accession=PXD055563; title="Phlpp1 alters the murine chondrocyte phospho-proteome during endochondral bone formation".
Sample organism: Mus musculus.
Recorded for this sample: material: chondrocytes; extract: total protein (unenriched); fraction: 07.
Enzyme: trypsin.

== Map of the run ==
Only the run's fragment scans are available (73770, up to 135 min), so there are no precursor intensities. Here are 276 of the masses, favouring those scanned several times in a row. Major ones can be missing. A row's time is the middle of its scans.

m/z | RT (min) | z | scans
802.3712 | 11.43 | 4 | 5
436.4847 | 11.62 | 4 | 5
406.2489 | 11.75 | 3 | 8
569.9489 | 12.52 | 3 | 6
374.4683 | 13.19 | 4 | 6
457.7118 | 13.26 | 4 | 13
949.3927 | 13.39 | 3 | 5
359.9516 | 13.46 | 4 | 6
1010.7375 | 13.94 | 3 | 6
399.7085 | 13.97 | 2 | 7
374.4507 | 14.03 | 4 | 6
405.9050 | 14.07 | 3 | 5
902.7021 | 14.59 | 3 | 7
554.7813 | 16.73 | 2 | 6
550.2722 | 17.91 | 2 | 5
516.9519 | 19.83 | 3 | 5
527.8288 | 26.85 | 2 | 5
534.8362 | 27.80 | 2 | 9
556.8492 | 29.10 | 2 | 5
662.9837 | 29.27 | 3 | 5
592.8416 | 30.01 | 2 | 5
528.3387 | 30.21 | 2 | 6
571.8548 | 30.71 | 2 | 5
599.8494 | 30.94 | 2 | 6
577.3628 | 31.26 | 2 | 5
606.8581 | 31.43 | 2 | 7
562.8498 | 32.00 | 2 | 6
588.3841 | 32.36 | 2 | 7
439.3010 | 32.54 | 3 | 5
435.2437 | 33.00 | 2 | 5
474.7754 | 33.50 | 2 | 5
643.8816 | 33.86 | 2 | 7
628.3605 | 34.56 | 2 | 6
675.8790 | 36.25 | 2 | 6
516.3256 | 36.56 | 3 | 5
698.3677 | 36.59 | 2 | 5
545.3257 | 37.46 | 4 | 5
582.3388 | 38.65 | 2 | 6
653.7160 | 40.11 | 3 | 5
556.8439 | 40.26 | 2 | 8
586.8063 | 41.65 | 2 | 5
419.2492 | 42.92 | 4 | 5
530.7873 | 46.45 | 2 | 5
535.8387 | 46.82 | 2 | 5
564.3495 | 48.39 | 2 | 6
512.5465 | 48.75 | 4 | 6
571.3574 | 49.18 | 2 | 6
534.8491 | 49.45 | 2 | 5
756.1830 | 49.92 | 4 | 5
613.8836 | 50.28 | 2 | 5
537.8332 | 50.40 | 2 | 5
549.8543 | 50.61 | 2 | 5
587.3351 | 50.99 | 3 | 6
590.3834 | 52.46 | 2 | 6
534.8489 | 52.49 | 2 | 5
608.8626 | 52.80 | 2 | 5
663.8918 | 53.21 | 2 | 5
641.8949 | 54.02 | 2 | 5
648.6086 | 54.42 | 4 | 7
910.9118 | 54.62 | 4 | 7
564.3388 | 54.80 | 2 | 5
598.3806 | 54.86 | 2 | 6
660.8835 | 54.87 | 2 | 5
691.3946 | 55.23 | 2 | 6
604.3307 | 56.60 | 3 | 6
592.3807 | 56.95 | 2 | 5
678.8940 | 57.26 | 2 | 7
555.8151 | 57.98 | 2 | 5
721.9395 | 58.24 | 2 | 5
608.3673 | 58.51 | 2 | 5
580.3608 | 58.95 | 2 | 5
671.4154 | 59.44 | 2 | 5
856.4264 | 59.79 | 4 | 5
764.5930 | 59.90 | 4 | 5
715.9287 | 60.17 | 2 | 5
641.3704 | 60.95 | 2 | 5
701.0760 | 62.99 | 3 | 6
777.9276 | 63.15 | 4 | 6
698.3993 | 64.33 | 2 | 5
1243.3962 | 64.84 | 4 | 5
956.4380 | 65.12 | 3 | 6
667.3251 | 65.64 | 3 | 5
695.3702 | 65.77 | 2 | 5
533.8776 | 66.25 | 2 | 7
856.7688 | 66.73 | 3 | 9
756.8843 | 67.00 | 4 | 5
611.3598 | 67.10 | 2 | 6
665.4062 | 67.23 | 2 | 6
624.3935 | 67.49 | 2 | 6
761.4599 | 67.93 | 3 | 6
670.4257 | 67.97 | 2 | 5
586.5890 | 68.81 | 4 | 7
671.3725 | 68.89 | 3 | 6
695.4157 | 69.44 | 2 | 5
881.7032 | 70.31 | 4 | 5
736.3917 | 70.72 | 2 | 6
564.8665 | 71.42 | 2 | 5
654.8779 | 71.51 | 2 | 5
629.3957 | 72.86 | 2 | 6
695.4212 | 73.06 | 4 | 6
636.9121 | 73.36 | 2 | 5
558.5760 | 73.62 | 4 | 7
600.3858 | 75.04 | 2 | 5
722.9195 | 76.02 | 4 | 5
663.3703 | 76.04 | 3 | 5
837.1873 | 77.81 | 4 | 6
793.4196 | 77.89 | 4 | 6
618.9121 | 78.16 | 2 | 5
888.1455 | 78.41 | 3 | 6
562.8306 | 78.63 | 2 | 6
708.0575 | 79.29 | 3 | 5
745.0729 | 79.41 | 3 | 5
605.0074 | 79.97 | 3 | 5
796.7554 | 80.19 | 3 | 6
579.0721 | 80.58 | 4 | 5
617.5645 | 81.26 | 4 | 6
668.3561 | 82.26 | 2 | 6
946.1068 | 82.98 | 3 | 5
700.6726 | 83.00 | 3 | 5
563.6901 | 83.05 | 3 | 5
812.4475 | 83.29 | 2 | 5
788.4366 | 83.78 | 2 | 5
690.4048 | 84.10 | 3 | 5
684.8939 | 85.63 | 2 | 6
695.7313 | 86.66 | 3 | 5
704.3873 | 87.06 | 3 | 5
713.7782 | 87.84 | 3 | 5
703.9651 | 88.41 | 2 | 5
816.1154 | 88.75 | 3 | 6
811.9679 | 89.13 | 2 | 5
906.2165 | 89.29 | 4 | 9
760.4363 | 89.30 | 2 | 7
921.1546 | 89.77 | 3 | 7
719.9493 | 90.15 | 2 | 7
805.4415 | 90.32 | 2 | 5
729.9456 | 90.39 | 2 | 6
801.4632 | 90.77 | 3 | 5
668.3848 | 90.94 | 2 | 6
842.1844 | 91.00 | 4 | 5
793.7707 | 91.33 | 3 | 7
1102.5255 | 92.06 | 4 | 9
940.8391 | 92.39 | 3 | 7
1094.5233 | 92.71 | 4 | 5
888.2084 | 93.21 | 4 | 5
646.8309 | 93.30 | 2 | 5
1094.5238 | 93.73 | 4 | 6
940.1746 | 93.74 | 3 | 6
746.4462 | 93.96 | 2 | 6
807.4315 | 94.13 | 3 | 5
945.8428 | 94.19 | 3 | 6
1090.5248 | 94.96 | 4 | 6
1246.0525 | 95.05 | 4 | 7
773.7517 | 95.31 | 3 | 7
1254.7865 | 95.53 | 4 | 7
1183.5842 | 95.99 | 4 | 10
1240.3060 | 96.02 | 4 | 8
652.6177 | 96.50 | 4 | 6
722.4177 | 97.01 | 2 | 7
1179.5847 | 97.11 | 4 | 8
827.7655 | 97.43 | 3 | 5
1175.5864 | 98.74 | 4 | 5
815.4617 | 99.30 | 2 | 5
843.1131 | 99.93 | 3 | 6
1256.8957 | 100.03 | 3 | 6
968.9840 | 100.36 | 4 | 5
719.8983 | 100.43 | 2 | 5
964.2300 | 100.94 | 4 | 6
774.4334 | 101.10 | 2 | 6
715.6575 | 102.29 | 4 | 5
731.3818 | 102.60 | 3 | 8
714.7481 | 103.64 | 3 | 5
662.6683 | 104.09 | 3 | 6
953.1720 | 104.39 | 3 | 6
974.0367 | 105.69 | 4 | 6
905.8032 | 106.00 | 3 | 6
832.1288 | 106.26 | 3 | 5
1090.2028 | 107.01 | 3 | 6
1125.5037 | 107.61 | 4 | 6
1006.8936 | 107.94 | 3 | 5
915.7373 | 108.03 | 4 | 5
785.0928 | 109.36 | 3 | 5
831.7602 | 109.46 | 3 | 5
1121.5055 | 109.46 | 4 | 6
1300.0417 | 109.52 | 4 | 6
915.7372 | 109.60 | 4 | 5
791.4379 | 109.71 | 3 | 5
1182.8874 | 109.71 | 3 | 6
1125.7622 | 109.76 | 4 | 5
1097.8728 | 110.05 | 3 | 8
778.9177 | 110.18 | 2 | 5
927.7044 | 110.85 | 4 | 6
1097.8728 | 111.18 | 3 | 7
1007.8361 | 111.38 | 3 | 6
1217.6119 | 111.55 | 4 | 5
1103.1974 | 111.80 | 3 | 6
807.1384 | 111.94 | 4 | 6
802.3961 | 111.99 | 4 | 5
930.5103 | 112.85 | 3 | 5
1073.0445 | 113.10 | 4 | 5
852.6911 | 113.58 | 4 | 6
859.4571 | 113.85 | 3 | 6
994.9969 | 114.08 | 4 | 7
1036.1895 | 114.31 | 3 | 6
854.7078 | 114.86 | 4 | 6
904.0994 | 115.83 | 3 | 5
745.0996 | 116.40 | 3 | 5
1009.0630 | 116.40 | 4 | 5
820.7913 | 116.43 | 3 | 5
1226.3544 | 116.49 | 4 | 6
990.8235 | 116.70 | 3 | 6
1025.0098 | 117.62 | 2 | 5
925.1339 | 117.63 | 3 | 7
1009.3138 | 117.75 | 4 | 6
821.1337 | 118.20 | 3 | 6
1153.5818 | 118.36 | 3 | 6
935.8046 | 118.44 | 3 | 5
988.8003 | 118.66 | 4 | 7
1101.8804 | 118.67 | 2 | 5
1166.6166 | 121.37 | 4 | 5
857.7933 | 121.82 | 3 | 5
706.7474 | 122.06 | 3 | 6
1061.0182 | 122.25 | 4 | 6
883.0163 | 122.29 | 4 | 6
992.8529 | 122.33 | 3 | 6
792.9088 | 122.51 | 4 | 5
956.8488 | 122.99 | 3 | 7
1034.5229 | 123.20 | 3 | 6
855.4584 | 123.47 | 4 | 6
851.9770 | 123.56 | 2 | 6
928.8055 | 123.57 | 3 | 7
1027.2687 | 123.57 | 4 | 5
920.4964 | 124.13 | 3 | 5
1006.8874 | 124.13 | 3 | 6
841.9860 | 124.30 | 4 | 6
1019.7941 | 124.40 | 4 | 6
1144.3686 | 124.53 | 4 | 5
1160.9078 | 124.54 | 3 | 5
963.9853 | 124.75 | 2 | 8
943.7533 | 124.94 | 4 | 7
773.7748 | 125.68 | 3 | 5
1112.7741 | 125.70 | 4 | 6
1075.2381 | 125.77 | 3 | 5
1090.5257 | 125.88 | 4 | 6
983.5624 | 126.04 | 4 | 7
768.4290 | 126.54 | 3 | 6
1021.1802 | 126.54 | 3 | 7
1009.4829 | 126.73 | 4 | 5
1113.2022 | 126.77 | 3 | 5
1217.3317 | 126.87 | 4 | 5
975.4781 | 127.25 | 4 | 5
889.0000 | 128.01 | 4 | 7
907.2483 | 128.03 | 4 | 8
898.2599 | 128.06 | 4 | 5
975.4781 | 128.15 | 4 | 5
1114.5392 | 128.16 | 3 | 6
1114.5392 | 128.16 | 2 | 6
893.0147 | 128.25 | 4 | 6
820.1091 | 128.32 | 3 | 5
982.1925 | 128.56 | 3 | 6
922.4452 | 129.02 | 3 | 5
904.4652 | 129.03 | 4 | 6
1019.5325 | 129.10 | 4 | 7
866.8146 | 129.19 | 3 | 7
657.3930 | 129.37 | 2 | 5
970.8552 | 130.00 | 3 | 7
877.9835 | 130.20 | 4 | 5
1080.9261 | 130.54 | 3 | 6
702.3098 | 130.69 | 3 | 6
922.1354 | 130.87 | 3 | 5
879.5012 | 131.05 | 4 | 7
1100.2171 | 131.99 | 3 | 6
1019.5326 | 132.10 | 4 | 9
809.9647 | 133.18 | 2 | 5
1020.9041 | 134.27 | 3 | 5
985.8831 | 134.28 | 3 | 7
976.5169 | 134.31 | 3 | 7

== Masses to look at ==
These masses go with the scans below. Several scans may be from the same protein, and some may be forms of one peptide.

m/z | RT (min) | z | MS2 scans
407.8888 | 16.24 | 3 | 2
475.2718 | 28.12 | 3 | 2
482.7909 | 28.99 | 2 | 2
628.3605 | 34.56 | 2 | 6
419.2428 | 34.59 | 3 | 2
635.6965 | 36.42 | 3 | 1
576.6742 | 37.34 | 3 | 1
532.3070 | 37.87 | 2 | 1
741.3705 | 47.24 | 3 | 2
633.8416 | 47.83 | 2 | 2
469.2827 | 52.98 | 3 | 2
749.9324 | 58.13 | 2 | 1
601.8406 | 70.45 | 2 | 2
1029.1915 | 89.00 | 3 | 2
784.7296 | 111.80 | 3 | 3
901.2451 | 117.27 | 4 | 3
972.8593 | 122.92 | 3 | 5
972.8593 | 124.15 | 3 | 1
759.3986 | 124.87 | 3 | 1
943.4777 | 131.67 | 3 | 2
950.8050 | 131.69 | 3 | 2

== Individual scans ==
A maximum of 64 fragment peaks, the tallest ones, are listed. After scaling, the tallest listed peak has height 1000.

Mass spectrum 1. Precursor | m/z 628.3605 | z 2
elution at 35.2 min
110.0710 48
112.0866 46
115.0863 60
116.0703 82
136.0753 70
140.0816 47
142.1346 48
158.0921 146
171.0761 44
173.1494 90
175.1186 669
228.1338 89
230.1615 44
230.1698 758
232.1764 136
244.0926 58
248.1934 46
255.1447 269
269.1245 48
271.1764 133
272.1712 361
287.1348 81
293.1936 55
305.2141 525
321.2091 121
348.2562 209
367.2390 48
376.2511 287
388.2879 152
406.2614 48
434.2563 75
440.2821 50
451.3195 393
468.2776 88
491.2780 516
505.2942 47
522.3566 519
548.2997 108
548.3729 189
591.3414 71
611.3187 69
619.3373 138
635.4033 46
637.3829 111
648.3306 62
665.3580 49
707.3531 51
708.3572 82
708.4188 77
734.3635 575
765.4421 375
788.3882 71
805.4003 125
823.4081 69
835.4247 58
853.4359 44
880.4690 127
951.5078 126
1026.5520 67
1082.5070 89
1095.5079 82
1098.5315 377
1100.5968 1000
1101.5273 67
Peptide: (tmtpro)-ADGADAK(tmtpro)
Confidence: almost certain, 99%
Other possibilities: none close
Source protein: Myosin-9 (Myh9, Q8VDD5)
Identified fragments: y1 (451.3195), y2 (522.3566), y3 (637.3829), y4 (708.4188), y5 (765.4421), y6 (880.4690), b1 (376.2511), b2 (491.2780), b3 (548.2997), b4 (619.3373), b5 (734.3635), b6 (805.4003), a1 (348.2562), a4 (591.3414), internal DGA (244.0926), tag ion (305.2141)

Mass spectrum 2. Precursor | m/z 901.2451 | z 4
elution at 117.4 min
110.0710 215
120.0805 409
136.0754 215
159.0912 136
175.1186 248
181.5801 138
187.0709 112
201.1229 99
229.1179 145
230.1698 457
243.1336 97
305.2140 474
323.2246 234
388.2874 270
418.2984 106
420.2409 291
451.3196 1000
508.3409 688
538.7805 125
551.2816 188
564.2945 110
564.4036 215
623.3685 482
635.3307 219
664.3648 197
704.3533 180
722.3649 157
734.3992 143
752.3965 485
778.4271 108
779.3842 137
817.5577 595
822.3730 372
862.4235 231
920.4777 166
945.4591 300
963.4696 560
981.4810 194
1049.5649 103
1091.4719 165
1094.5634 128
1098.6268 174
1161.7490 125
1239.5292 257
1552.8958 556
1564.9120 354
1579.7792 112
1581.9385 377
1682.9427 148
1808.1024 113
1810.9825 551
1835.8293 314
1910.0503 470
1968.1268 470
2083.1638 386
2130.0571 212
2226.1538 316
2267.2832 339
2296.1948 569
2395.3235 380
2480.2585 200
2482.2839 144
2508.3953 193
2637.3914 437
Peptide: (tmtpro)-NGFEPASLK(tmtpro)EEVGEEAIVELVEN(deam)GK(tmtpro) as its M+1 isotope
Confidence: highly likely, 90%
Other possibilities: none close
Source protein: Myosin-9 (Myh9, Q8VDD5)
Identified fragments: y1 (451.3196), y2 (508.3409), y3 (623.3685), b4 (752.3965), b6 (920.4777), b9 (1552.8958), b11 (1810.9825), b12 (1910.0503), b16 (2296.1948), b19 (2637.3914), y4-H2O (734.3992), F immonium (120.0805), tag ion (305.2140)

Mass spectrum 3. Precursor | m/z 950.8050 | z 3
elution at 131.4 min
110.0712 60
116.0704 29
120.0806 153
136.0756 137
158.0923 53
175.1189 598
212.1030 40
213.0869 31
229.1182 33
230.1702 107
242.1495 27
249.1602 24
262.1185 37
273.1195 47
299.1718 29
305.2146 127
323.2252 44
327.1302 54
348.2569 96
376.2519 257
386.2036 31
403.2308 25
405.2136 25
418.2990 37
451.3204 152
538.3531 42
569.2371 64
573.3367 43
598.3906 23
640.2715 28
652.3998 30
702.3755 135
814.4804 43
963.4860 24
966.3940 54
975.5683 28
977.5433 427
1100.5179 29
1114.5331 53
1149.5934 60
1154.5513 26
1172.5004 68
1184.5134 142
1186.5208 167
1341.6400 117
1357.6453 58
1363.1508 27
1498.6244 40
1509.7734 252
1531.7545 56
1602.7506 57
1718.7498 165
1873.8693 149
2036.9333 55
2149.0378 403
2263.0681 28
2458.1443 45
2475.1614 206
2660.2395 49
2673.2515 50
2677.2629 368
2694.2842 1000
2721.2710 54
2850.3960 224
Peptide: (tmtpro)-APNDFNLQDFNVGDYIQAVLDR, carrying a sodium ion in place of a proton (+21.982 Da) at an undetermined site
Confidence: highly likely, 90%
Other possibilities: none close
Source protein: Glycogen phosphorylase, liver form (Pygl, Q9ET01)
Identified fragments: y1 (175.1189), y3 (403.2308), y5 (573.3367), y7 (814.4804), y8 (977.5433), y10 (1149.5934), y13 (1509.7734), y18 (2149.0378), y21 (2475.1614), b1 (376.2519), b4 (702.3755), b6 (963.4860), b9 (1341.6400), b11 (1602.7506), b14 (1873.8693), b15 (2036.9333), y1-NH3 (158.0923), y2-NH3 (273.1195), y3-NH3 (386.2036), y21-NH3 (2458.1443), a1 (348.2569), prec (2850.3960), internal PN (212.1030), internal LD (229.1182), internal LQ (242.1495), internal FN (262.1185), internal QAV (299.1718), internal PND (327.1302), internal YIQ (405.2136), F immonium (120.0806), Y immonium (136.0756), tag ion (305.2146)

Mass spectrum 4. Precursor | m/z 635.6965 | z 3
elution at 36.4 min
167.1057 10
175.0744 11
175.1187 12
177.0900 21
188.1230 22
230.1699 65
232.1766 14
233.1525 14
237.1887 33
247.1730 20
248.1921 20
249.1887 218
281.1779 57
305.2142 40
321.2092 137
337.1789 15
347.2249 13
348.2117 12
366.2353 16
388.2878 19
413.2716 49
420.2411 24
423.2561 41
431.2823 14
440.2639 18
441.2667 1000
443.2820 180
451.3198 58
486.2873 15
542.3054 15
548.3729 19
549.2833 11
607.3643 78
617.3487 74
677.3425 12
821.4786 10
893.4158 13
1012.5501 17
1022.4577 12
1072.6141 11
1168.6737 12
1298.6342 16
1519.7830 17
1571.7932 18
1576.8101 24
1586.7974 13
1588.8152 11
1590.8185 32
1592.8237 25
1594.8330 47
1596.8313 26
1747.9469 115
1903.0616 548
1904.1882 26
Peptide: (tmtpro)-DEQSEEK(tmtpro)K(tmtpro)
Confidence: highly likely, 90%
Other possibilities: none close
Source protein: Myosin-9 (Myh9, Q8VDD5)
Identified fragments: y1 (451.3198), b1 (420.2411), b2 (549.2833), b3 (677.3425), b5 (893.4158), b6 (1022.4577), tag ion (305.2142)

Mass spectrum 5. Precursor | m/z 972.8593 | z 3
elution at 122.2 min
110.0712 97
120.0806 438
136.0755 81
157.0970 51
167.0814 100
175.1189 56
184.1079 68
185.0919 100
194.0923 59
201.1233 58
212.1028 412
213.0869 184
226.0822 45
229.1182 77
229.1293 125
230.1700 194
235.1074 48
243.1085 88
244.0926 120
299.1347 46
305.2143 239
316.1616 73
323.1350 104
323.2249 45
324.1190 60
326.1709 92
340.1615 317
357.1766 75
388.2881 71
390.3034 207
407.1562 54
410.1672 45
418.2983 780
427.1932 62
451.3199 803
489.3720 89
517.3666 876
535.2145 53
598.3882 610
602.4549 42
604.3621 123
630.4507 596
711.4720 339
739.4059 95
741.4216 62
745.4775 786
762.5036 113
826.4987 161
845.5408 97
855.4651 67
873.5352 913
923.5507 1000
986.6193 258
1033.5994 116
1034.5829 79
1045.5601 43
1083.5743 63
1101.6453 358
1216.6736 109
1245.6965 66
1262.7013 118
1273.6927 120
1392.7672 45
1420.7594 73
Peptide: (tmtpro)-LVIDQIDN(deam)GFFSPNQPDLFK(tmtpro)
Confidence: almost certain, 99%
Other possibilities: none close
Source protein: Glycogen phosphorylase, liver form (Pygl, Q9ET01)
Identified fragments: y1 (451.3199), y2 (598.3882), y3 (711.4720), y4 (826.4987), y5 (923.5507), y8 (1262.7013), b1 (418.2983), b2 (517.3666), b3 (630.4507), b4 (745.4775), b5 (873.5352), b6 (986.6193), b7 (1101.6453), b8 (1216.6736), b9 (1273.6927), b10 (1420.7594), y6-H2O (1033.5994), y6-NH3 (1034.5829), a1 (390.3034), a2 (489.3720), a3 (602.4549), a5 (845.5408), a9 (1245.6965), a10 (1392.7672), internal SP-CO (157.0970), internal SP-H2O (167.0814), internal PN-CO (184.1079), internal SP (185.0919), internal ID-CO (201.1233), internal PN (212.1028), internal PD (213.0869), internal ID (229.1182), internal FS (235.1074), internal NQ (243.1085), internal DQ (244.0926), internal SPN (299.1347), internal PDL (326.1709), internal PNQ (340.1615), internal IDQ (357.1766), internal SPNQ (427.1932), F immonium (120.0806), tag ion (305.2143)

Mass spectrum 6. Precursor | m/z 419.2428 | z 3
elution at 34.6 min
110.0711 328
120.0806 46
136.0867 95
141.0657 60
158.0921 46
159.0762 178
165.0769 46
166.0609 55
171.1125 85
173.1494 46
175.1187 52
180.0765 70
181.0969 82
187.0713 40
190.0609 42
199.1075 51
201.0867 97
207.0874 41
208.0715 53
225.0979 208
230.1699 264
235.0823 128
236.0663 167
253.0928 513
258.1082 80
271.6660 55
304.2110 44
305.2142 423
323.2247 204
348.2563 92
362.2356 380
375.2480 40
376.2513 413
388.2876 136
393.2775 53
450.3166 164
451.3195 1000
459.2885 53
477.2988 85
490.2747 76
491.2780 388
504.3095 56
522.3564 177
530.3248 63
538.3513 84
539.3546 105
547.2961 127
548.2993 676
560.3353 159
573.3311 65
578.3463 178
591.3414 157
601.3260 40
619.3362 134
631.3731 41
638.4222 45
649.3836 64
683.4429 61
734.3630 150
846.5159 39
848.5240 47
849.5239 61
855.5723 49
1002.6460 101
The same neutral mass as scan 1, at another charge. Recurring here: that scan's b1, b2, b3, b4, b5, y1 and y2.
Peptide: (tmtpro)-ADGADAK(tmtpro)
Confidence: almost certain, 98%
Other possibilities: none close
Source protein: Myosin-9 (Myh9, Q8VDD5)
Identified fragments: y1 (451.3195), y2 (522.3564), b1 (376.2513), b2 (491.2780), b3 (548.2993), b4 (619.3362), b5 (734.3630), b4-H2O (601.3260), a1 (348.2563), a4 (591.3414), internal ADA (258.1082), tag ion (305.2142)

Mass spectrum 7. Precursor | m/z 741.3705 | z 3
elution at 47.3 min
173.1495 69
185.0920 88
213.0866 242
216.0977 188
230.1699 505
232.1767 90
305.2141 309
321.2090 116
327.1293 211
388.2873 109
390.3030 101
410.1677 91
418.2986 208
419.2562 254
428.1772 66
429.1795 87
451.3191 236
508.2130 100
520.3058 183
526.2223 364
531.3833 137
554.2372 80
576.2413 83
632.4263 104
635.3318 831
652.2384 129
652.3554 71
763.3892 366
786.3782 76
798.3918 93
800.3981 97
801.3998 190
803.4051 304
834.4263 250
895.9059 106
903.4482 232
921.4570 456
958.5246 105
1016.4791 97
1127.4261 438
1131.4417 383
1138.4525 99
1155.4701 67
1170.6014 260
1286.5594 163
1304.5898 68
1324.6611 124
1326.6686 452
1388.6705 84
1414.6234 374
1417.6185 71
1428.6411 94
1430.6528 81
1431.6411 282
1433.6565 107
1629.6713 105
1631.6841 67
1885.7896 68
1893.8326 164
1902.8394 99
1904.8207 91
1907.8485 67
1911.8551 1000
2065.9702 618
Peptide: (tmtpro)-NTDQASMPDNTAAQK(tmtpro) with a sodium ion in place of a proton (+21.982 Da); the site is not settled
Confidence: highly likely, 90%
Other possibilities: none close
Source protein: Myosin-9 (Myh9, Q8VDD5) (or a close relative)
Identified fragments: y1 (451.3191), y8 (1170.6014), y10 (1388.6705), b1 (419.2562), b2 (520.3058), b3 (635.3318), b4 (763.3892), b5 (834.4263), b6 (921.4570), b9 (1286.5594), b6-H2O (903.4482), tag ion (305.2141)

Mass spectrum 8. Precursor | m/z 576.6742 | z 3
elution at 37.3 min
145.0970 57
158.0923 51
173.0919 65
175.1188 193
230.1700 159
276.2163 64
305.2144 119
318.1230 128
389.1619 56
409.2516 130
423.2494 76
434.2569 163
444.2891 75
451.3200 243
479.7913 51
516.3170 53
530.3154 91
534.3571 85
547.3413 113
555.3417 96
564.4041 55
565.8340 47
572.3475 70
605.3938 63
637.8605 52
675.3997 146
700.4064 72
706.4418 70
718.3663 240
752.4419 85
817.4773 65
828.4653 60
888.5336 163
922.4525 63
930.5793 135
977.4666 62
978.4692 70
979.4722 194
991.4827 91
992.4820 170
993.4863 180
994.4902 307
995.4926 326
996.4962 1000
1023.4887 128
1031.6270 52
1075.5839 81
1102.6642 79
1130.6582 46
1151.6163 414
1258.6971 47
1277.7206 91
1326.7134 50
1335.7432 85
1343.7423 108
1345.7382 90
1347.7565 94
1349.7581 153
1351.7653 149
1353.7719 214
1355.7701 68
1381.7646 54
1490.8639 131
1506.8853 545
Peptide: (tmtpro)-RQQQLTAM(ox)K(tmtpro)
Confidence: highly likely, 90%
Other possibilities: none close
Source protein: Myosin-9 (Myh9, Q8VDD5) (or a close relative)
Identified fragments: y1 (451.3200), b4++ (423.2494), b5++ (479.7913), b6++ (530.3154), b7 (1130.6582), b7++ (565.8340), y2-CH4SO (534.3571), y3-CH4SO (605.3938), y4-CH4SO (706.4418), b2-NH3 (572.3475), b3-NH3 (700.4064), b4-NH3 (828.4653), a7 (1102.6642), prec-CH4SO+++ (555.3417), tag ion (305.2144)

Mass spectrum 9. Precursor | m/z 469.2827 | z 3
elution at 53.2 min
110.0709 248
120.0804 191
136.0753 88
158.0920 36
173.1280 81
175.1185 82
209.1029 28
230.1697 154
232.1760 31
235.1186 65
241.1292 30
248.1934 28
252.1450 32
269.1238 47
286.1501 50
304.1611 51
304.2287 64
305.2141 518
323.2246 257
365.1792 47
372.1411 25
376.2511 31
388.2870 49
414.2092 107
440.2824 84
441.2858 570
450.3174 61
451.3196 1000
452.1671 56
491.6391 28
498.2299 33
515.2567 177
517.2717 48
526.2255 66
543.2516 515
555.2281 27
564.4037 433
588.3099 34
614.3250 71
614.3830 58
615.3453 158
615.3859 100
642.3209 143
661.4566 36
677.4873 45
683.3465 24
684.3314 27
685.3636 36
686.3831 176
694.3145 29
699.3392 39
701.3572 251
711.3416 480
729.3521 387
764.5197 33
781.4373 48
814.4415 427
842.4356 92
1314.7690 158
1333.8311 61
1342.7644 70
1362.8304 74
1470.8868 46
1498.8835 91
Peptide: REQEVSILK(tmtpro)
Confidence: almost certain, 99%
Other possibilities: none close
Source protein: Myosin-9 (Myh9, Q8VDD5)
Identified fragments: y1 (451.3196), y2 (564.4037), y3 (677.4873), y4 (764.5197), b2 (286.1501), b3 (414.2092), b4 (543.2516), b5 (642.3209), b6 (729.3521), b6++ (365.1792), b7 (842.4356), b2-NH3 (269.1238), b4-NH3 (526.2255), b6-H2O (711.3416), a4 (515.2567), a5 (614.3250), a6 (701.3572), a7 (814.4415), tag ion (305.2141)

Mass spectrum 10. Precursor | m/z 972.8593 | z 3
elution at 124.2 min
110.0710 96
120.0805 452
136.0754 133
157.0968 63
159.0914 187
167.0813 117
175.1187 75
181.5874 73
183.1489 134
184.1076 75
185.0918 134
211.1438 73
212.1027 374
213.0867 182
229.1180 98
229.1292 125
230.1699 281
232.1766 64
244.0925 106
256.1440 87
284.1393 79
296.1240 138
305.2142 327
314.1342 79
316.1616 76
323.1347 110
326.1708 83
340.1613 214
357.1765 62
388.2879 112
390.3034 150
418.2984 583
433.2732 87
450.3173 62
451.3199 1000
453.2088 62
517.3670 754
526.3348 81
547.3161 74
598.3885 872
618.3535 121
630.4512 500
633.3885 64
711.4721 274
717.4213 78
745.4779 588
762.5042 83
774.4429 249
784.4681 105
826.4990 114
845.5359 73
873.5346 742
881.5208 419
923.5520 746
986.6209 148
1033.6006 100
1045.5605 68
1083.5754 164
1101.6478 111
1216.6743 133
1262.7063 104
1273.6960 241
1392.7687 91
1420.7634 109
Same precursor as scan 5, but 2 min later. The peaks in common include that scan's b9, b10, y1, y2, y3, y4, y5 and y8.
Peptide: (tmtpro)-LVIDQIDN(deam)GFFSPNQPDLFK(tmtpro)
Confidence: almost certain, 99%
Other possibilities: none close
Source protein: Glycogen phosphorylase, liver form (Pygl, Q9ET01)
Identified fragments: y1 (451.3199), y2 (598.3885), y3 (711.4721), y4 (826.4990), y5 (923.5520), y8 (1262.7063), b1 (418.2984), b2 (517.3670), b3 (630.4512), b4 (745.4779), b5 (873.5346), b6 (986.6209), b7 (1101.6478), b8 (1216.6743), b9 (1273.6960), b10 (1420.7634), y6-H2O (1033.6006), a1 (390.3034), a5 (845.5359), a10 (1392.7687), internal SP-CO (157.0968), internal SP-H2O (167.0813), internal PN-CO (184.1076), internal SP (185.0918), internal PN (212.1027), internal PD (213.0867), internal ID (229.1180), internal DQ (244.0925), internal PDL (326.1708), internal PNQ (340.1613), internal IDQ (357.1765), F immonium (120.0805), tag ion (305.2142)

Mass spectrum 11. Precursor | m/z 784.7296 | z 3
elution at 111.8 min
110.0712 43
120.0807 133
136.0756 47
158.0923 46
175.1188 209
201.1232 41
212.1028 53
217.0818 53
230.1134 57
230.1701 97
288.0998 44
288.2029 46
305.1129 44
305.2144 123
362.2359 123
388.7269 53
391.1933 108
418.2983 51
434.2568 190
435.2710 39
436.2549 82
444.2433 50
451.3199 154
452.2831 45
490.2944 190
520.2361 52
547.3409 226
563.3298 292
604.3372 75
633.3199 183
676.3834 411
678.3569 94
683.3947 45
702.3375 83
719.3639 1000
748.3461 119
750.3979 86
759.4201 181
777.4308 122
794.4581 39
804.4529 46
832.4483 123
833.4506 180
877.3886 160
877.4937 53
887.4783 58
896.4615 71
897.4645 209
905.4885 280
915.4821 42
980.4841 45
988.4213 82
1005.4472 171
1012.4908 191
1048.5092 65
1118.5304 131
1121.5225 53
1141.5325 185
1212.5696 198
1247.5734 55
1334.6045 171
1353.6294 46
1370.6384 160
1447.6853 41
Peptide: (tmtpro)-ELETQISELQEDLESER
Confidence: almost certain, 99%
Other possibilities: none close
Source protein: Myosin-9 (Myh9, Q8VDD5)
Identified fragments: y1 (175.1188), y3 (391.1933), y4 (520.2361), y5 (633.3199), y6 (748.3461), y7 (877.3886), y8 (1005.4472), y9 (1118.5304), y10 (1247.5734), y11 (1334.6045), y12 (1447.6853), b1 (434.2568), b2 (547.3409), b3 (676.3834), b4 (777.4308), b5 (905.4885), y1-NH3 (158.0923), y8-NH3 (988.4213), b4-H2O (759.4201), b5-H2O (887.4783), a5 (877.4937), tag ion (305.2144)
Probably mixed in: (tmtpro)-GQNDLM(ox)GTAEDFADQFLR/3 at m/z 783.38, with y2 (288.2029), y3 (435.2710), b2 (490.2944), y4 (563.3298), b3 (604.3372), y5 (678.3569), b4 (719.3639), b5 (832.4483), y7 (896.4615)

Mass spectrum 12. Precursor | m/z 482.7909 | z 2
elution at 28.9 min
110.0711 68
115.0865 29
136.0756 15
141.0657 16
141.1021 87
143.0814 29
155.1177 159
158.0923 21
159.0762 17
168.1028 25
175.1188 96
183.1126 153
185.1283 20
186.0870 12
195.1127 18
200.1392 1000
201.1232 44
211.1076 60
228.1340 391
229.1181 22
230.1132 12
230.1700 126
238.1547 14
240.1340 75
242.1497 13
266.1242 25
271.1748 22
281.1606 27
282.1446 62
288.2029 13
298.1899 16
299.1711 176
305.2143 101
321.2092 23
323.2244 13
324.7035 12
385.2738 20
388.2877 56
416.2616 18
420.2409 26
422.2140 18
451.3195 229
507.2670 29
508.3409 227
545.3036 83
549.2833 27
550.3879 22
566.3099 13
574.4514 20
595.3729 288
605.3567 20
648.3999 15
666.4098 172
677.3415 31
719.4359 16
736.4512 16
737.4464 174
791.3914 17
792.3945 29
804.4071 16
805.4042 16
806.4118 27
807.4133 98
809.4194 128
Peptide: NIAASGK(tmtpro)
Confidence: almost certain, 98%
Other possibilities: none close
Source protein: Glycogen phosphorylase, liver form (Pygl, Q9ET01)
Identified fragments: y1 (451.3195), y2 (508.3409), y3 (595.3729), y4 (666.4098), y5 (737.4464), b2 (228.1340), b3 (299.1711), y4-H2O (648.3999), y4-H2O++ (324.7035), y5-H2O (719.4359), b2-NH3 (211.1076), b3-H2O (281.1606), b3-NH3 (282.1446), a2 (200.1392), a3 (271.1748), internal AA-CO (115.0865), internal AS-H2O (141.0657), internal AA (143.0814), internal AS (159.0762), internal IA (185.1283), internal AAS (230.1132), tag ion (305.2143)

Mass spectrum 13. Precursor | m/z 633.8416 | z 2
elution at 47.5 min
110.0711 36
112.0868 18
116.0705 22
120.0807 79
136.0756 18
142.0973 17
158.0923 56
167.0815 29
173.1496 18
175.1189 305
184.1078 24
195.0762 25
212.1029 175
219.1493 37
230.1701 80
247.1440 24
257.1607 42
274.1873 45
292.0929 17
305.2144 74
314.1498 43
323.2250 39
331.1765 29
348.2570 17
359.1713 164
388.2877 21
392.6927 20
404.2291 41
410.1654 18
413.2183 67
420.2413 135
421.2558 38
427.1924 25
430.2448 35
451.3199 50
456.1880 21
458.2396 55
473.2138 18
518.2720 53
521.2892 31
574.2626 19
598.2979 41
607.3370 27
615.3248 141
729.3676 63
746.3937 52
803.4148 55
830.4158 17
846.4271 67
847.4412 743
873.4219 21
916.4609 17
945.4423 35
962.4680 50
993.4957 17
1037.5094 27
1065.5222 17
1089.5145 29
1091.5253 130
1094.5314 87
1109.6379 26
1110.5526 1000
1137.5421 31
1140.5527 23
Peptide: (tmtpro)-N(deam)TNPNFVR
Confidence: almost certain, 99%
Other possibilities: none close
Source protein: Myosin-9 (Myh9, Q8VDD5) (or a close relative)
Identified fragments: y1 (175.1189), y2 (274.1873), y3 (421.2558), y6 (746.3937), y7 (847.4412), b1 (420.2413), b2 (521.2892), b5 (846.4271), b6 (993.4957), y1-NH3 (158.0923), y2-NH3 (257.1607), y3-NH3 (404.2291), y4-NH3 (518.2720), y5-NH3 (615.3248), y6-NH3 (729.3676), y7-NH3 (830.4158), a3 (607.3370), internal NP-CO (184.1078), internal NP (212.1029), internal FV-CO (219.1493), internal FV (247.1440), internal PNF (359.1713), internal TNPN (427.1924), internal PNFV (458.2396), internal NPNF (473.2138), R-NH3 immonium (112.0868), F immonium (120.0807), tag ion (305.2144)

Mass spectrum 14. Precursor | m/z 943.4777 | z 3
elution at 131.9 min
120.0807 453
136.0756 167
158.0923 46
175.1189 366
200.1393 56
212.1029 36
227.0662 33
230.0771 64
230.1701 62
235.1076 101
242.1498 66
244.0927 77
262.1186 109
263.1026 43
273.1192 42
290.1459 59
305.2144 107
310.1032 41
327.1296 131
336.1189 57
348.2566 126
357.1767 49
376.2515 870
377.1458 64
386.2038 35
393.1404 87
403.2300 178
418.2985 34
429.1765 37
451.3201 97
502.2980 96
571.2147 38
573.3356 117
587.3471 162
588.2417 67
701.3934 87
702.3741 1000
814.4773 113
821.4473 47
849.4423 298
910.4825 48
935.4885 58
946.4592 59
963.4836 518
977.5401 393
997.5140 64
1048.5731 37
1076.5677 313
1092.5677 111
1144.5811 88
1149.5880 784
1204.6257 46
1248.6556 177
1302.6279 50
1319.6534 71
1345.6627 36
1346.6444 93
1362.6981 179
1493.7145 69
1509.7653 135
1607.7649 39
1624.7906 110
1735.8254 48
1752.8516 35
Relative to scan 3, this peptide measures about 21.98 Da lighter. Shared peaks include that scan's b6, y1, y3, y5, y7, y8, y10 and y13. Shifted by that mass: that scan's b9 to 1319.6534.
Peptide: (tmtpro)-APNDFNLQDFNVGDYIQAVLDR
Confidence: almost certain, 99%
Other possibilities: none close
Source protein: Glycogen phosphorylase, liver form (Pygl, Q9ET01)
Identified fragments: y1 (175.1189), y2 (290.1459), y3 (403.2300), y4 (502.2980), y5 (573.3356), y6 (701.3934), y7 (814.4773), y8 (977.5401), y9 (1092.5677), y10 (1149.5880), y11 (1248.6556), y12 (1362.6981), y13 (1509.7653), y14 (1624.7906), y15 (1752.8516), b1 (376.2515), b3 (587.3471), b4 (702.3741), b5 (849.4423), b6 (963.4836), b7 (1076.5677), b8 (1204.6257), b9 (1319.6534), y1-NH3 (158.0923), y2-NH3 (273.1192), y3-NH3 (386.2038), y12-NH3 (1345.6627), y14-NH3 (1607.7649), y15-NH3 (1735.8254), b6-NH3 (946.4592), b9-NH3 (1302.6279), a1 (348.2566), a5 (821.4473), a6 (935.4885), a7 (1048.5731), internal PN (212.1029), internal ND (230.0771), internal DF-CO (235.1076), internal LQ (242.1498), internal QD (244.0927), internal FN (262.1186), internal DF (263.1026), internal PND (327.1296), internal GDY (336.1189), internal LQD (357.1767), internal NDF (377.1458), internal PNDFN (588.2417), F immonium (120.0807), Y immonium (136.0756), tag ion (305.2144)

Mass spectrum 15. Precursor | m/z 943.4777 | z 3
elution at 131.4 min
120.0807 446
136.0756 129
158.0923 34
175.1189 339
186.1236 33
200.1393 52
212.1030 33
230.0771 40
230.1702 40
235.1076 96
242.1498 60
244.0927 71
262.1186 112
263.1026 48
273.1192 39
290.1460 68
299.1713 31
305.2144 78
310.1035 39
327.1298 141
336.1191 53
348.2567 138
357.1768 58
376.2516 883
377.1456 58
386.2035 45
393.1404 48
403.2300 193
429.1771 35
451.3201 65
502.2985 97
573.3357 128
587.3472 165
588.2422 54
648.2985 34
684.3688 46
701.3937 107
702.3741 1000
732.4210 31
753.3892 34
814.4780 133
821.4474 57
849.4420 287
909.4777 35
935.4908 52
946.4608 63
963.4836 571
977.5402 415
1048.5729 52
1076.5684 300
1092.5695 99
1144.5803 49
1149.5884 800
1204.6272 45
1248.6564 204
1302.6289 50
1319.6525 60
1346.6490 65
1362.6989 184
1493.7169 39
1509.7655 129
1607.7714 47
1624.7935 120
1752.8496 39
Same precursor as scan 14. The peaks in common include that scan's y8, y9, y10, y11, y12, y13, y14 and y15.
Peptide: (tmtpro)-APNDFNLQDFNVGDYIQAVLDR
Confidence: almost certain, 99%
Other possibilities: none close
Source protein: Glycogen phosphorylase, liver form (Pygl, Q9ET01)
Identified fragments: y1 (175.1189), y2 (290.1460), y3 (403.2300), y4 (502.2985), y5 (573.3357), y6 (701.3937), y7 (814.4780), y8 (977.5402), y9 (1092.5695), y10 (1149.5884), y11 (1248.6564), y12 (1362.6989), y13 (1509.7655), y14 (1624.7935), y15 (1752.8496), b1 (376.2516), b3 (587.3472), b4 (702.3741), b5 (849.4420), b6 (963.4836), b7 (1076.5684), b8 (1204.6272), b9 (1319.6525), y1-NH3 (158.0923), y2-NH3 (273.1192), y3-NH3 (386.2035), y14-NH3 (1607.7714), b4-H2O (684.3688), b6-NH3 (946.4608), b9-NH3 (1302.6289), a1 (348.2567), a5 (821.4474), a6 (935.4908), a7 (1048.5729), internal PN (212.1030), internal ND (230.0771), internal DF-CO (235.1076), internal LQ (242.1498), internal QD (244.0927), internal FN (262.1186), internal DF (263.1026), internal QAV (299.1713), internal PND (327.1298), internal GDY (336.1191), internal LQD (357.1768), internal NDF (377.1456), internal PNDFN (588.2422), F immonium (120.0807), Y immonium (136.0756), tag ion (305.2144)

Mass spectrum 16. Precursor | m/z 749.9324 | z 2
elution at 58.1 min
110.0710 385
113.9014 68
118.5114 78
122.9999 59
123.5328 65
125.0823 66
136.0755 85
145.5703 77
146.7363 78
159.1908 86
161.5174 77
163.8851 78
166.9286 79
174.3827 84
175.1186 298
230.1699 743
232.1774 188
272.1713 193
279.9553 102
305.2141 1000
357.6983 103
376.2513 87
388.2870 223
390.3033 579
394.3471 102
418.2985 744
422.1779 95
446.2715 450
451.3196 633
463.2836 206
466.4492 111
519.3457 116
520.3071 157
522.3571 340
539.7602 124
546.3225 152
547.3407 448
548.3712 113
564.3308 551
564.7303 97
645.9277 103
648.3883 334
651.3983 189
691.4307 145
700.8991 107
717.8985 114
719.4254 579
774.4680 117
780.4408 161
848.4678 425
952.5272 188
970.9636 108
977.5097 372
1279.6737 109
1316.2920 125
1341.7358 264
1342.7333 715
Peptide: (tmtpro)-LETAEEAK(tmtpro)
Confidence: almost certain, 99%
Other possibilities: none close
Source protein: Myosin-9 (Myh9, Q8VDD5)
Identified fragments: y1 (451.3196), y2 (522.3571), y3 (651.3983), y4 (780.4408), y6 (952.5272), b1 (418.2985), b2 (547.3407), b3 (648.3883), b4 (719.4254), b5 (848.4678), b6 (977.5097), a1 (390.3033), a2 (519.3457), a4 (691.4307), tag ion (305.2141)

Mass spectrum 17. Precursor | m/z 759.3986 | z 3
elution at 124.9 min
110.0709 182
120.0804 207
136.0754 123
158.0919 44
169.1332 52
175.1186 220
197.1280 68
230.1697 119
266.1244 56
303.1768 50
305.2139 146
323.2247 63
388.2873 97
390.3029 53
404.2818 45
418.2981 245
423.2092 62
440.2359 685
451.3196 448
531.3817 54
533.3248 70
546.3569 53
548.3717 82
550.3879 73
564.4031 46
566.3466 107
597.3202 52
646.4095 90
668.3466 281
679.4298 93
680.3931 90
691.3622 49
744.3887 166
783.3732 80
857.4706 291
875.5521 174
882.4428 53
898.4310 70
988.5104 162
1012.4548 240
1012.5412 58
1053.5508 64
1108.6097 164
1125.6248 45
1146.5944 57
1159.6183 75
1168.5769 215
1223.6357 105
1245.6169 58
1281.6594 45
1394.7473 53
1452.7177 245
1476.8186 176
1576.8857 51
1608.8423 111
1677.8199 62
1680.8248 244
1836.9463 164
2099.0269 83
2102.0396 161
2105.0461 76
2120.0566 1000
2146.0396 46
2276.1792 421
Peptide: (tmtpro)-LQQELDDLLVDLDHQR with a sodium ion in place of a proton (+21.982 Da) (unlocalised)
Confidence: highly likely, 90%
Other possibilities: none close
Source protein: Myosin-9 (Myh9, Q8VDD5)
Identified fragments: y1 (175.1186), y2 (303.1768), y3 (440.2359), y5 (668.3466), y6 (783.3732), y7 (882.4428), y9 (1108.6097), y10 (1223.6357), b1 (418.2981), b2 (546.3569), b6 (1053.5508), b7 (1168.5769), b8 (1281.6594), b9 (1394.7473), b11 (1608.8423), b13 (1836.9463), y1-NH3 (158.0919), y3-NH3 (423.2092), a1 (390.3029), prec (2276.1792), H immonium (110.0709), tag ion (305.2139)

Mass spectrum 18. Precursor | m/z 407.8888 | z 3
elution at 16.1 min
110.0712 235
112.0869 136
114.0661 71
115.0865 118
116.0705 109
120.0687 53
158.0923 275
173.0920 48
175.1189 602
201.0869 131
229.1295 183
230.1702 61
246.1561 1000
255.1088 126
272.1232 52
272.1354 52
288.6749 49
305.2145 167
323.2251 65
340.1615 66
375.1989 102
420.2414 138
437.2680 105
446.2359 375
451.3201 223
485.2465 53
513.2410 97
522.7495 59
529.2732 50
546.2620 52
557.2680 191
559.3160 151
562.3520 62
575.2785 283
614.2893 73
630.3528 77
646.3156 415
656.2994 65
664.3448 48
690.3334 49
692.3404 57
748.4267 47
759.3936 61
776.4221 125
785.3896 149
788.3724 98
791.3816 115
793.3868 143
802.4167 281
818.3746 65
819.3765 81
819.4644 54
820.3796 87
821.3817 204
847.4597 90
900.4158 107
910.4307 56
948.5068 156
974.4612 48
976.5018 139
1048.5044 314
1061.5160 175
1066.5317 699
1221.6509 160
Peptide: (tmtpro)-DRAEAEAR
Confidence: almost certain, 99%
Other possibilities: none close
Source protein: Myosin-9 (Myh9, Q8VDD5) (or a close relative)
Identified fragments: y1 (175.1189), y2 (246.1561), y3 (375.1989), y4 (446.2359), y5 (575.2785), y6 (646.3156), y7 (802.4167), b1 (420.2414), b2++ (288.6749), b4 (776.4221), b5 (847.4597), b6 (976.5018), y1-NH3 (158.0923), y2-NH3 (229.1295), y5-H2O (557.2680), y7-NH3 (785.3896), b2-NH3 (559.3160), b3-NH3 (630.3528), b4-NH3 (759.3936), a4 (748.4267), a5 (819.4644), a6 (948.5068), prec (1221.6509), internal AE-CO (173.0920), internal AE (201.0869), internal AEA (272.1232), R-NH3 immonium (112.0869), tag ion (305.2145)

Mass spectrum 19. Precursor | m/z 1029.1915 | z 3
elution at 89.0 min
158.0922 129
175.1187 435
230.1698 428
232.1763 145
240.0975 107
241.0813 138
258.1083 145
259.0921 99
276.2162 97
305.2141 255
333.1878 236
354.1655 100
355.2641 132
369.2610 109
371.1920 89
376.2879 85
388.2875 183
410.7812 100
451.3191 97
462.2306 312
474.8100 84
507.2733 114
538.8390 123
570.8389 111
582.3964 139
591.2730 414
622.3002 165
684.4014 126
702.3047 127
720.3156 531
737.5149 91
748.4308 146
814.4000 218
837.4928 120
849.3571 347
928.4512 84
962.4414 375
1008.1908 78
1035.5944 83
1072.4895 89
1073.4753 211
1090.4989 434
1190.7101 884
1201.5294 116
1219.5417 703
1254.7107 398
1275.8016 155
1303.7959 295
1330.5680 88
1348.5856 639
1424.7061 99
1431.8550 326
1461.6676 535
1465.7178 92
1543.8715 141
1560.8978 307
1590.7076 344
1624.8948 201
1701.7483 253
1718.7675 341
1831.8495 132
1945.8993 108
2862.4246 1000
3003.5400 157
Peptide: (tmtpro)-K(tmtpro)M(ox)QQNIQELEEQLEEEESAR
Confidence: almost certain, 99%
Other possibilities: none close
Source protein: Myosin-9 (Myh9, Q8VDD5)
Identified fragments: y1 (175.1187), y3 (333.1878), y4 (462.2306), y5 (591.2730), y6 (720.3156), y7 (849.3571), y8 (962.4414), y9 (1090.4989), y10 (1219.5417), y11 (1348.5856), y12 (1461.6676), y13 (1590.7076), y14 (1718.7675), y15 (1831.8495), y16 (1945.8993), b1 (737.5149), b1++ (369.2610), b4++ (570.8389), b5 (1254.7107), b6++ (684.4014), b7++ (748.4308), b8 (1624.8948), y1-NH3 (158.0922), y6-H2O (702.3047), y9-H2O (1072.4895), y9-NH3 (1073.4753), y10-H2O (1201.5294), y11-H2O (1330.5680), y14-NH3 (1701.7483), b5-CH4SO (1190.7101), b6-CH4SO (1303.7959), b7-CH4SO (1431.8550), b8-CH4SO (1560.8978), internal QE-H2O (240.0975), internal EE-H2O (241.0813), internal QE (258.1083), internal EE (259.0921), internal IQE (371.1920), tag ion (305.2141)

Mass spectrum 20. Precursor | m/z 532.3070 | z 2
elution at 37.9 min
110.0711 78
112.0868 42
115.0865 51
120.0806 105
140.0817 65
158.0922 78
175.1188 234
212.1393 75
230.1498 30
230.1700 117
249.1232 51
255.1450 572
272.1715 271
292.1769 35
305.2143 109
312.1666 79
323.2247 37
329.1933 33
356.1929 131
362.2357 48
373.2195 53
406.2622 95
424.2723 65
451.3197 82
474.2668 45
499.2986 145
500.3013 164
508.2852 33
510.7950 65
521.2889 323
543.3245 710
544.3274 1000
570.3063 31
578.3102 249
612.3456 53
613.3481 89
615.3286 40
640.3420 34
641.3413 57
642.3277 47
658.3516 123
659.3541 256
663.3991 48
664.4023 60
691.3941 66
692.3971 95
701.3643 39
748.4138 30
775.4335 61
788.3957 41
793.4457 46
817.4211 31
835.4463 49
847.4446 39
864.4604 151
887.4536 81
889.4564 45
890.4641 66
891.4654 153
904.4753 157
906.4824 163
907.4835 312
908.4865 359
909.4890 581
Peptide: (tmtpro)-TN(deam)GITPR
Confidence: almost certain, 99%
Other possibilities: none close
Source protein: Glycogen phosphorylase, liver form (Pygl, Q9ET01) (or a close relative)
Identified fragments: y1 (175.1188), y2 (272.1715), y3 (373.2195), y5 (543.3245), y6 (658.3516), b1 (406.2622), b2 (521.2889), b3 (578.3102), b4 (691.3941), y1-NH3 (158.0922), y2-NH3 (255.1450), y3-NH3 (356.1929), y6-H2O (640.3420), a4 (663.3991), R-NH3 immonium (112.0868), tag ion (305.2143)

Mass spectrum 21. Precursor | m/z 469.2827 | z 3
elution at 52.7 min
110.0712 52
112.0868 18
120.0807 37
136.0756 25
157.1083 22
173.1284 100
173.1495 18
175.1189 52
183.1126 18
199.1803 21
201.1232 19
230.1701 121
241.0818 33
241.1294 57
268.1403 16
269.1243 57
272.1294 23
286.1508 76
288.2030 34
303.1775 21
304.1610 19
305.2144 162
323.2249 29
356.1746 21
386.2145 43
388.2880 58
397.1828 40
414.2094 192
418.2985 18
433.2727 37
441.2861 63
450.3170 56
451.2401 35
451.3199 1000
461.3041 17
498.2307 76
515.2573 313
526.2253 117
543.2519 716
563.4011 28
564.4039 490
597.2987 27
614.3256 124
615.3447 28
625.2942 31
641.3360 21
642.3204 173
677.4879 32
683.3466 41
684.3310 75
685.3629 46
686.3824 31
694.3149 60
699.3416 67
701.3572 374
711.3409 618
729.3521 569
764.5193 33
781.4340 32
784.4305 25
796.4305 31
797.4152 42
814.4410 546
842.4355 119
Same precursor as scan 9. Recurring here: scan 9's b4, b5, b6, b7, y1, y2, y3 and y4.
Peptide: REQEVSILK(tmtpro)
Confidence: almost certain, 99%
Other possibilities: none close
Source protein: Myosin-9 (Myh9, Q8VDD5)
Identified fragments: y1 (451.3199), y2 (564.4039), y3 (677.4879), y4 (764.5193), b2 (286.1508), b3 (414.2094), b4 (543.2519), b4++ (272.1294), b5 (642.3204), b6 (729.3521), b7 (842.4355), b2-H2O (268.1403), b2-NH3 (269.1243), b3-NH3 (397.1828), b4-NH3 (526.2253), b5-NH3 (625.2942), b6-H2O (711.3409), b6-H2O++ (356.1746), a3 (386.2145), a4 (515.2573), a5 (614.3256), a6 (701.3572), a7 (814.4410), internal SI-CO (173.1284), internal SI-H2O (183.1126), internal SI (201.1232), R-NH3 immonium (112.0868), tag ion (305.2144)

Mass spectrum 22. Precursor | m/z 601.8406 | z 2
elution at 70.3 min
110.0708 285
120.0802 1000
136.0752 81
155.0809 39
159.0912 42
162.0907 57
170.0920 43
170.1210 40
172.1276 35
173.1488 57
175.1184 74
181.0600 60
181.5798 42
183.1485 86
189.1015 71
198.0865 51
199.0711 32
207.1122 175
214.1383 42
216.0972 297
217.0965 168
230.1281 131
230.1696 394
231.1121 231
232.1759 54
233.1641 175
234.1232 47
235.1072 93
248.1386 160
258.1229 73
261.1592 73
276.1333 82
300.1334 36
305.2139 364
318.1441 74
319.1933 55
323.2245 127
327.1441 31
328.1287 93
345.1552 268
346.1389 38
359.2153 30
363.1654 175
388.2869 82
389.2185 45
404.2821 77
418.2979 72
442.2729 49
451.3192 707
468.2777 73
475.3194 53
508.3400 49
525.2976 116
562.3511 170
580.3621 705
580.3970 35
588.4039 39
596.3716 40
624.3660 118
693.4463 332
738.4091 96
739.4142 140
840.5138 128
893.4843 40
Peptide: FSQFLEK(tmtpro)
Confidence: almost certain, 98%
Other possibilities: none close
Source protein: Glycogen phosphorylase, liver form (Pygl, Q9ET01)
Identified fragments: y1 (451.3192), y2 (580.3621), y3 (693.4463), y4 (840.5138), b2 (235.1072), b3 (363.1654), y2-H2O (562.3511), b2-H2O (217.0965), b3-H2O (345.1552), b3-NH3 (346.1389), a2 (207.1122), internal SQ-H2O (198.0865), internal SQ (216.0972), internal FL-CO (233.1641), internal QF-CO (248.1386), internal FL (261.1592), internal QF (276.1333), internal QFL (389.2185), F immonium (120.0802), tag ion (305.2139)

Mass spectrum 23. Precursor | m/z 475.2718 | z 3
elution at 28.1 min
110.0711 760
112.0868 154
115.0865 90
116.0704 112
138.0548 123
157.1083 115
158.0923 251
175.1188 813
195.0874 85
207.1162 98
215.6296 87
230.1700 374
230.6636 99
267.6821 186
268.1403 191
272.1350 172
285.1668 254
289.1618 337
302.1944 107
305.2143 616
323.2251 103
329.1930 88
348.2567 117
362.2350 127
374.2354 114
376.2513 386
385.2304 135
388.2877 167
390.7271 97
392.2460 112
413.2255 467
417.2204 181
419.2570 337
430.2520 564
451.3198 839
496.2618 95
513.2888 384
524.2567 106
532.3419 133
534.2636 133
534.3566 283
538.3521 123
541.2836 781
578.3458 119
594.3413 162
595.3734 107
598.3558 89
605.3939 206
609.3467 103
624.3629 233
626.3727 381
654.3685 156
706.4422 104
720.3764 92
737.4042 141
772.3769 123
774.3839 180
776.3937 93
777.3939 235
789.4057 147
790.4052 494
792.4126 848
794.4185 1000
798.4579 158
Peptide: RQQQLTAM(ox)K(tmtpro)
Confidence: almost certain, 99%
Other possibilities: none close
Source protein: Myosin-9 (Myh9, Q8VDD5) (or a close relative)
Identified fragments: y1 (451.3198), y2 (598.3558), b2 (285.1668), b3 (413.2255), b3++ (207.1162), b4 (541.2836), b5 (654.3685), y2-CH4SO (534.3566), y3-CH4SO (605.3939), y4-CH4SO (706.4422), b2-NH3 (268.1403), b4-NH3 (524.2567), b6-H2O (737.4042), a3 (385.2304), a4 (513.2888), a5 (626.3727), R-NH3 immonium (112.0868), tag ion (305.2143)

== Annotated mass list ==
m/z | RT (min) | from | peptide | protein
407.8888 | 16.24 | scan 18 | (tmtpro)-DRAEAEAR | Myh9 (or a close relative)
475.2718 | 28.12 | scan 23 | RQQQLTAM(ox)K(tmtpro) | Myh9 (or a close relative)
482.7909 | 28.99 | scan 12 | NIAASGK(tmtpro) | Pygl
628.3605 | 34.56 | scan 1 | (tmtpro)-ADGADAK(tmtpro) | Myh9
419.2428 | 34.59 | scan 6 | (tmtpro)-ADGADAK(tmtpro) | Myh9
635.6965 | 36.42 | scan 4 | (tmtpro)-DEQSEEK(tmtpro)K(tmtpro) | Myh9
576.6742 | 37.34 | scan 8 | (tmtpro)-RQQQLTAM(ox)K(tmtpro) | Myh9 (or a close relative)
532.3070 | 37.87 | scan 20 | (tmtpro)-TN(deam)GITPR | Pygl (or a close relative)
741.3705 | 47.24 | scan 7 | (tmtpro)-NTDQASMPDNTAAQK(tmtpro), carrying a sodium ion in place of a proton (+21.982 Da) at an undetermined site | Myh9 (or a close relative)
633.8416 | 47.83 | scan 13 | (tmtpro)-N(deam)TNPNFVR | Myh9 (or a close relative)
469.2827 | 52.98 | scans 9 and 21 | REQEVSILK(tmtpro) | Myh9
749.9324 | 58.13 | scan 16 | (tmtpro)-LETAEEAK(tmtpro) | Myh9
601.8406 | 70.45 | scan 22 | FSQFLEK(tmtpro) | Pygl
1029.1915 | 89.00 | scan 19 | (tmtpro)-K(tmtpro)M(ox)QQNIQELEEQLEEEESAR | Myh9
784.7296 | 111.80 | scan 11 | (tmtpro)-ELETQISELQEDLESER | Myh9
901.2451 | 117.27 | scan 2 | (tmtpro)-NGFEPASLK(tmtpro)EEVGEEAIVELVEN(deam)GK(tmtpro) as its M+1 isotope | Myh9
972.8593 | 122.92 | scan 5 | (tmtpro)-LVIDQIDN(deam)GFFSPNQPDLFK(tmtpro) | Pygl
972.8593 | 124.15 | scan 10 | (tmtpro)-LVIDQIDN(deam)GFFSPNQPDLFK(tmtpro) | Pygl
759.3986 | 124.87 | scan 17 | (tmtpro)-LQQELDDLLVDLDHQR + a sodium ion in place of a proton (+21.982 Da) (site open) | Myh9
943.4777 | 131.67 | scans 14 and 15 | (tmtpro)-APNDFNLQDFNVGDYIQAVLDR | Pygl
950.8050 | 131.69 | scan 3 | (tmtpro)-APNDFNLQDFNVGDYIQAVLDR plus a sodium ion in place of a proton (+21.982 Da), site not determined | Pygl

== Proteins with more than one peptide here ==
- Scans 1, 2, 4, 6, 7, 8, 9, 11, 13, 16, 17, 18, 19, 21 and 23: 12 peptides of Myosin-9 (Myh9, Q8VDD5). These scans cover residues 39-63, 359-373, 663-670, 802-810, 940-959, 1108-1124, 1165-1173, 1380-1387, 1418-1433, 1465-1472, 1577-1584 and 1951-1957 of its 1960 residues. 4 of the peptides could also come from a close relative.
- Scans 3, 5, 10, 12, 14, 15, 20 and 22: 5 peptides of Glycogen phosphorylase, liver form (Pygl, Q9ET01). These scans cover residues 249-270, 484-490, 546-552, 741-760 and 805-811 of its 850 residues. 1 of the peptides could also come from a close relative.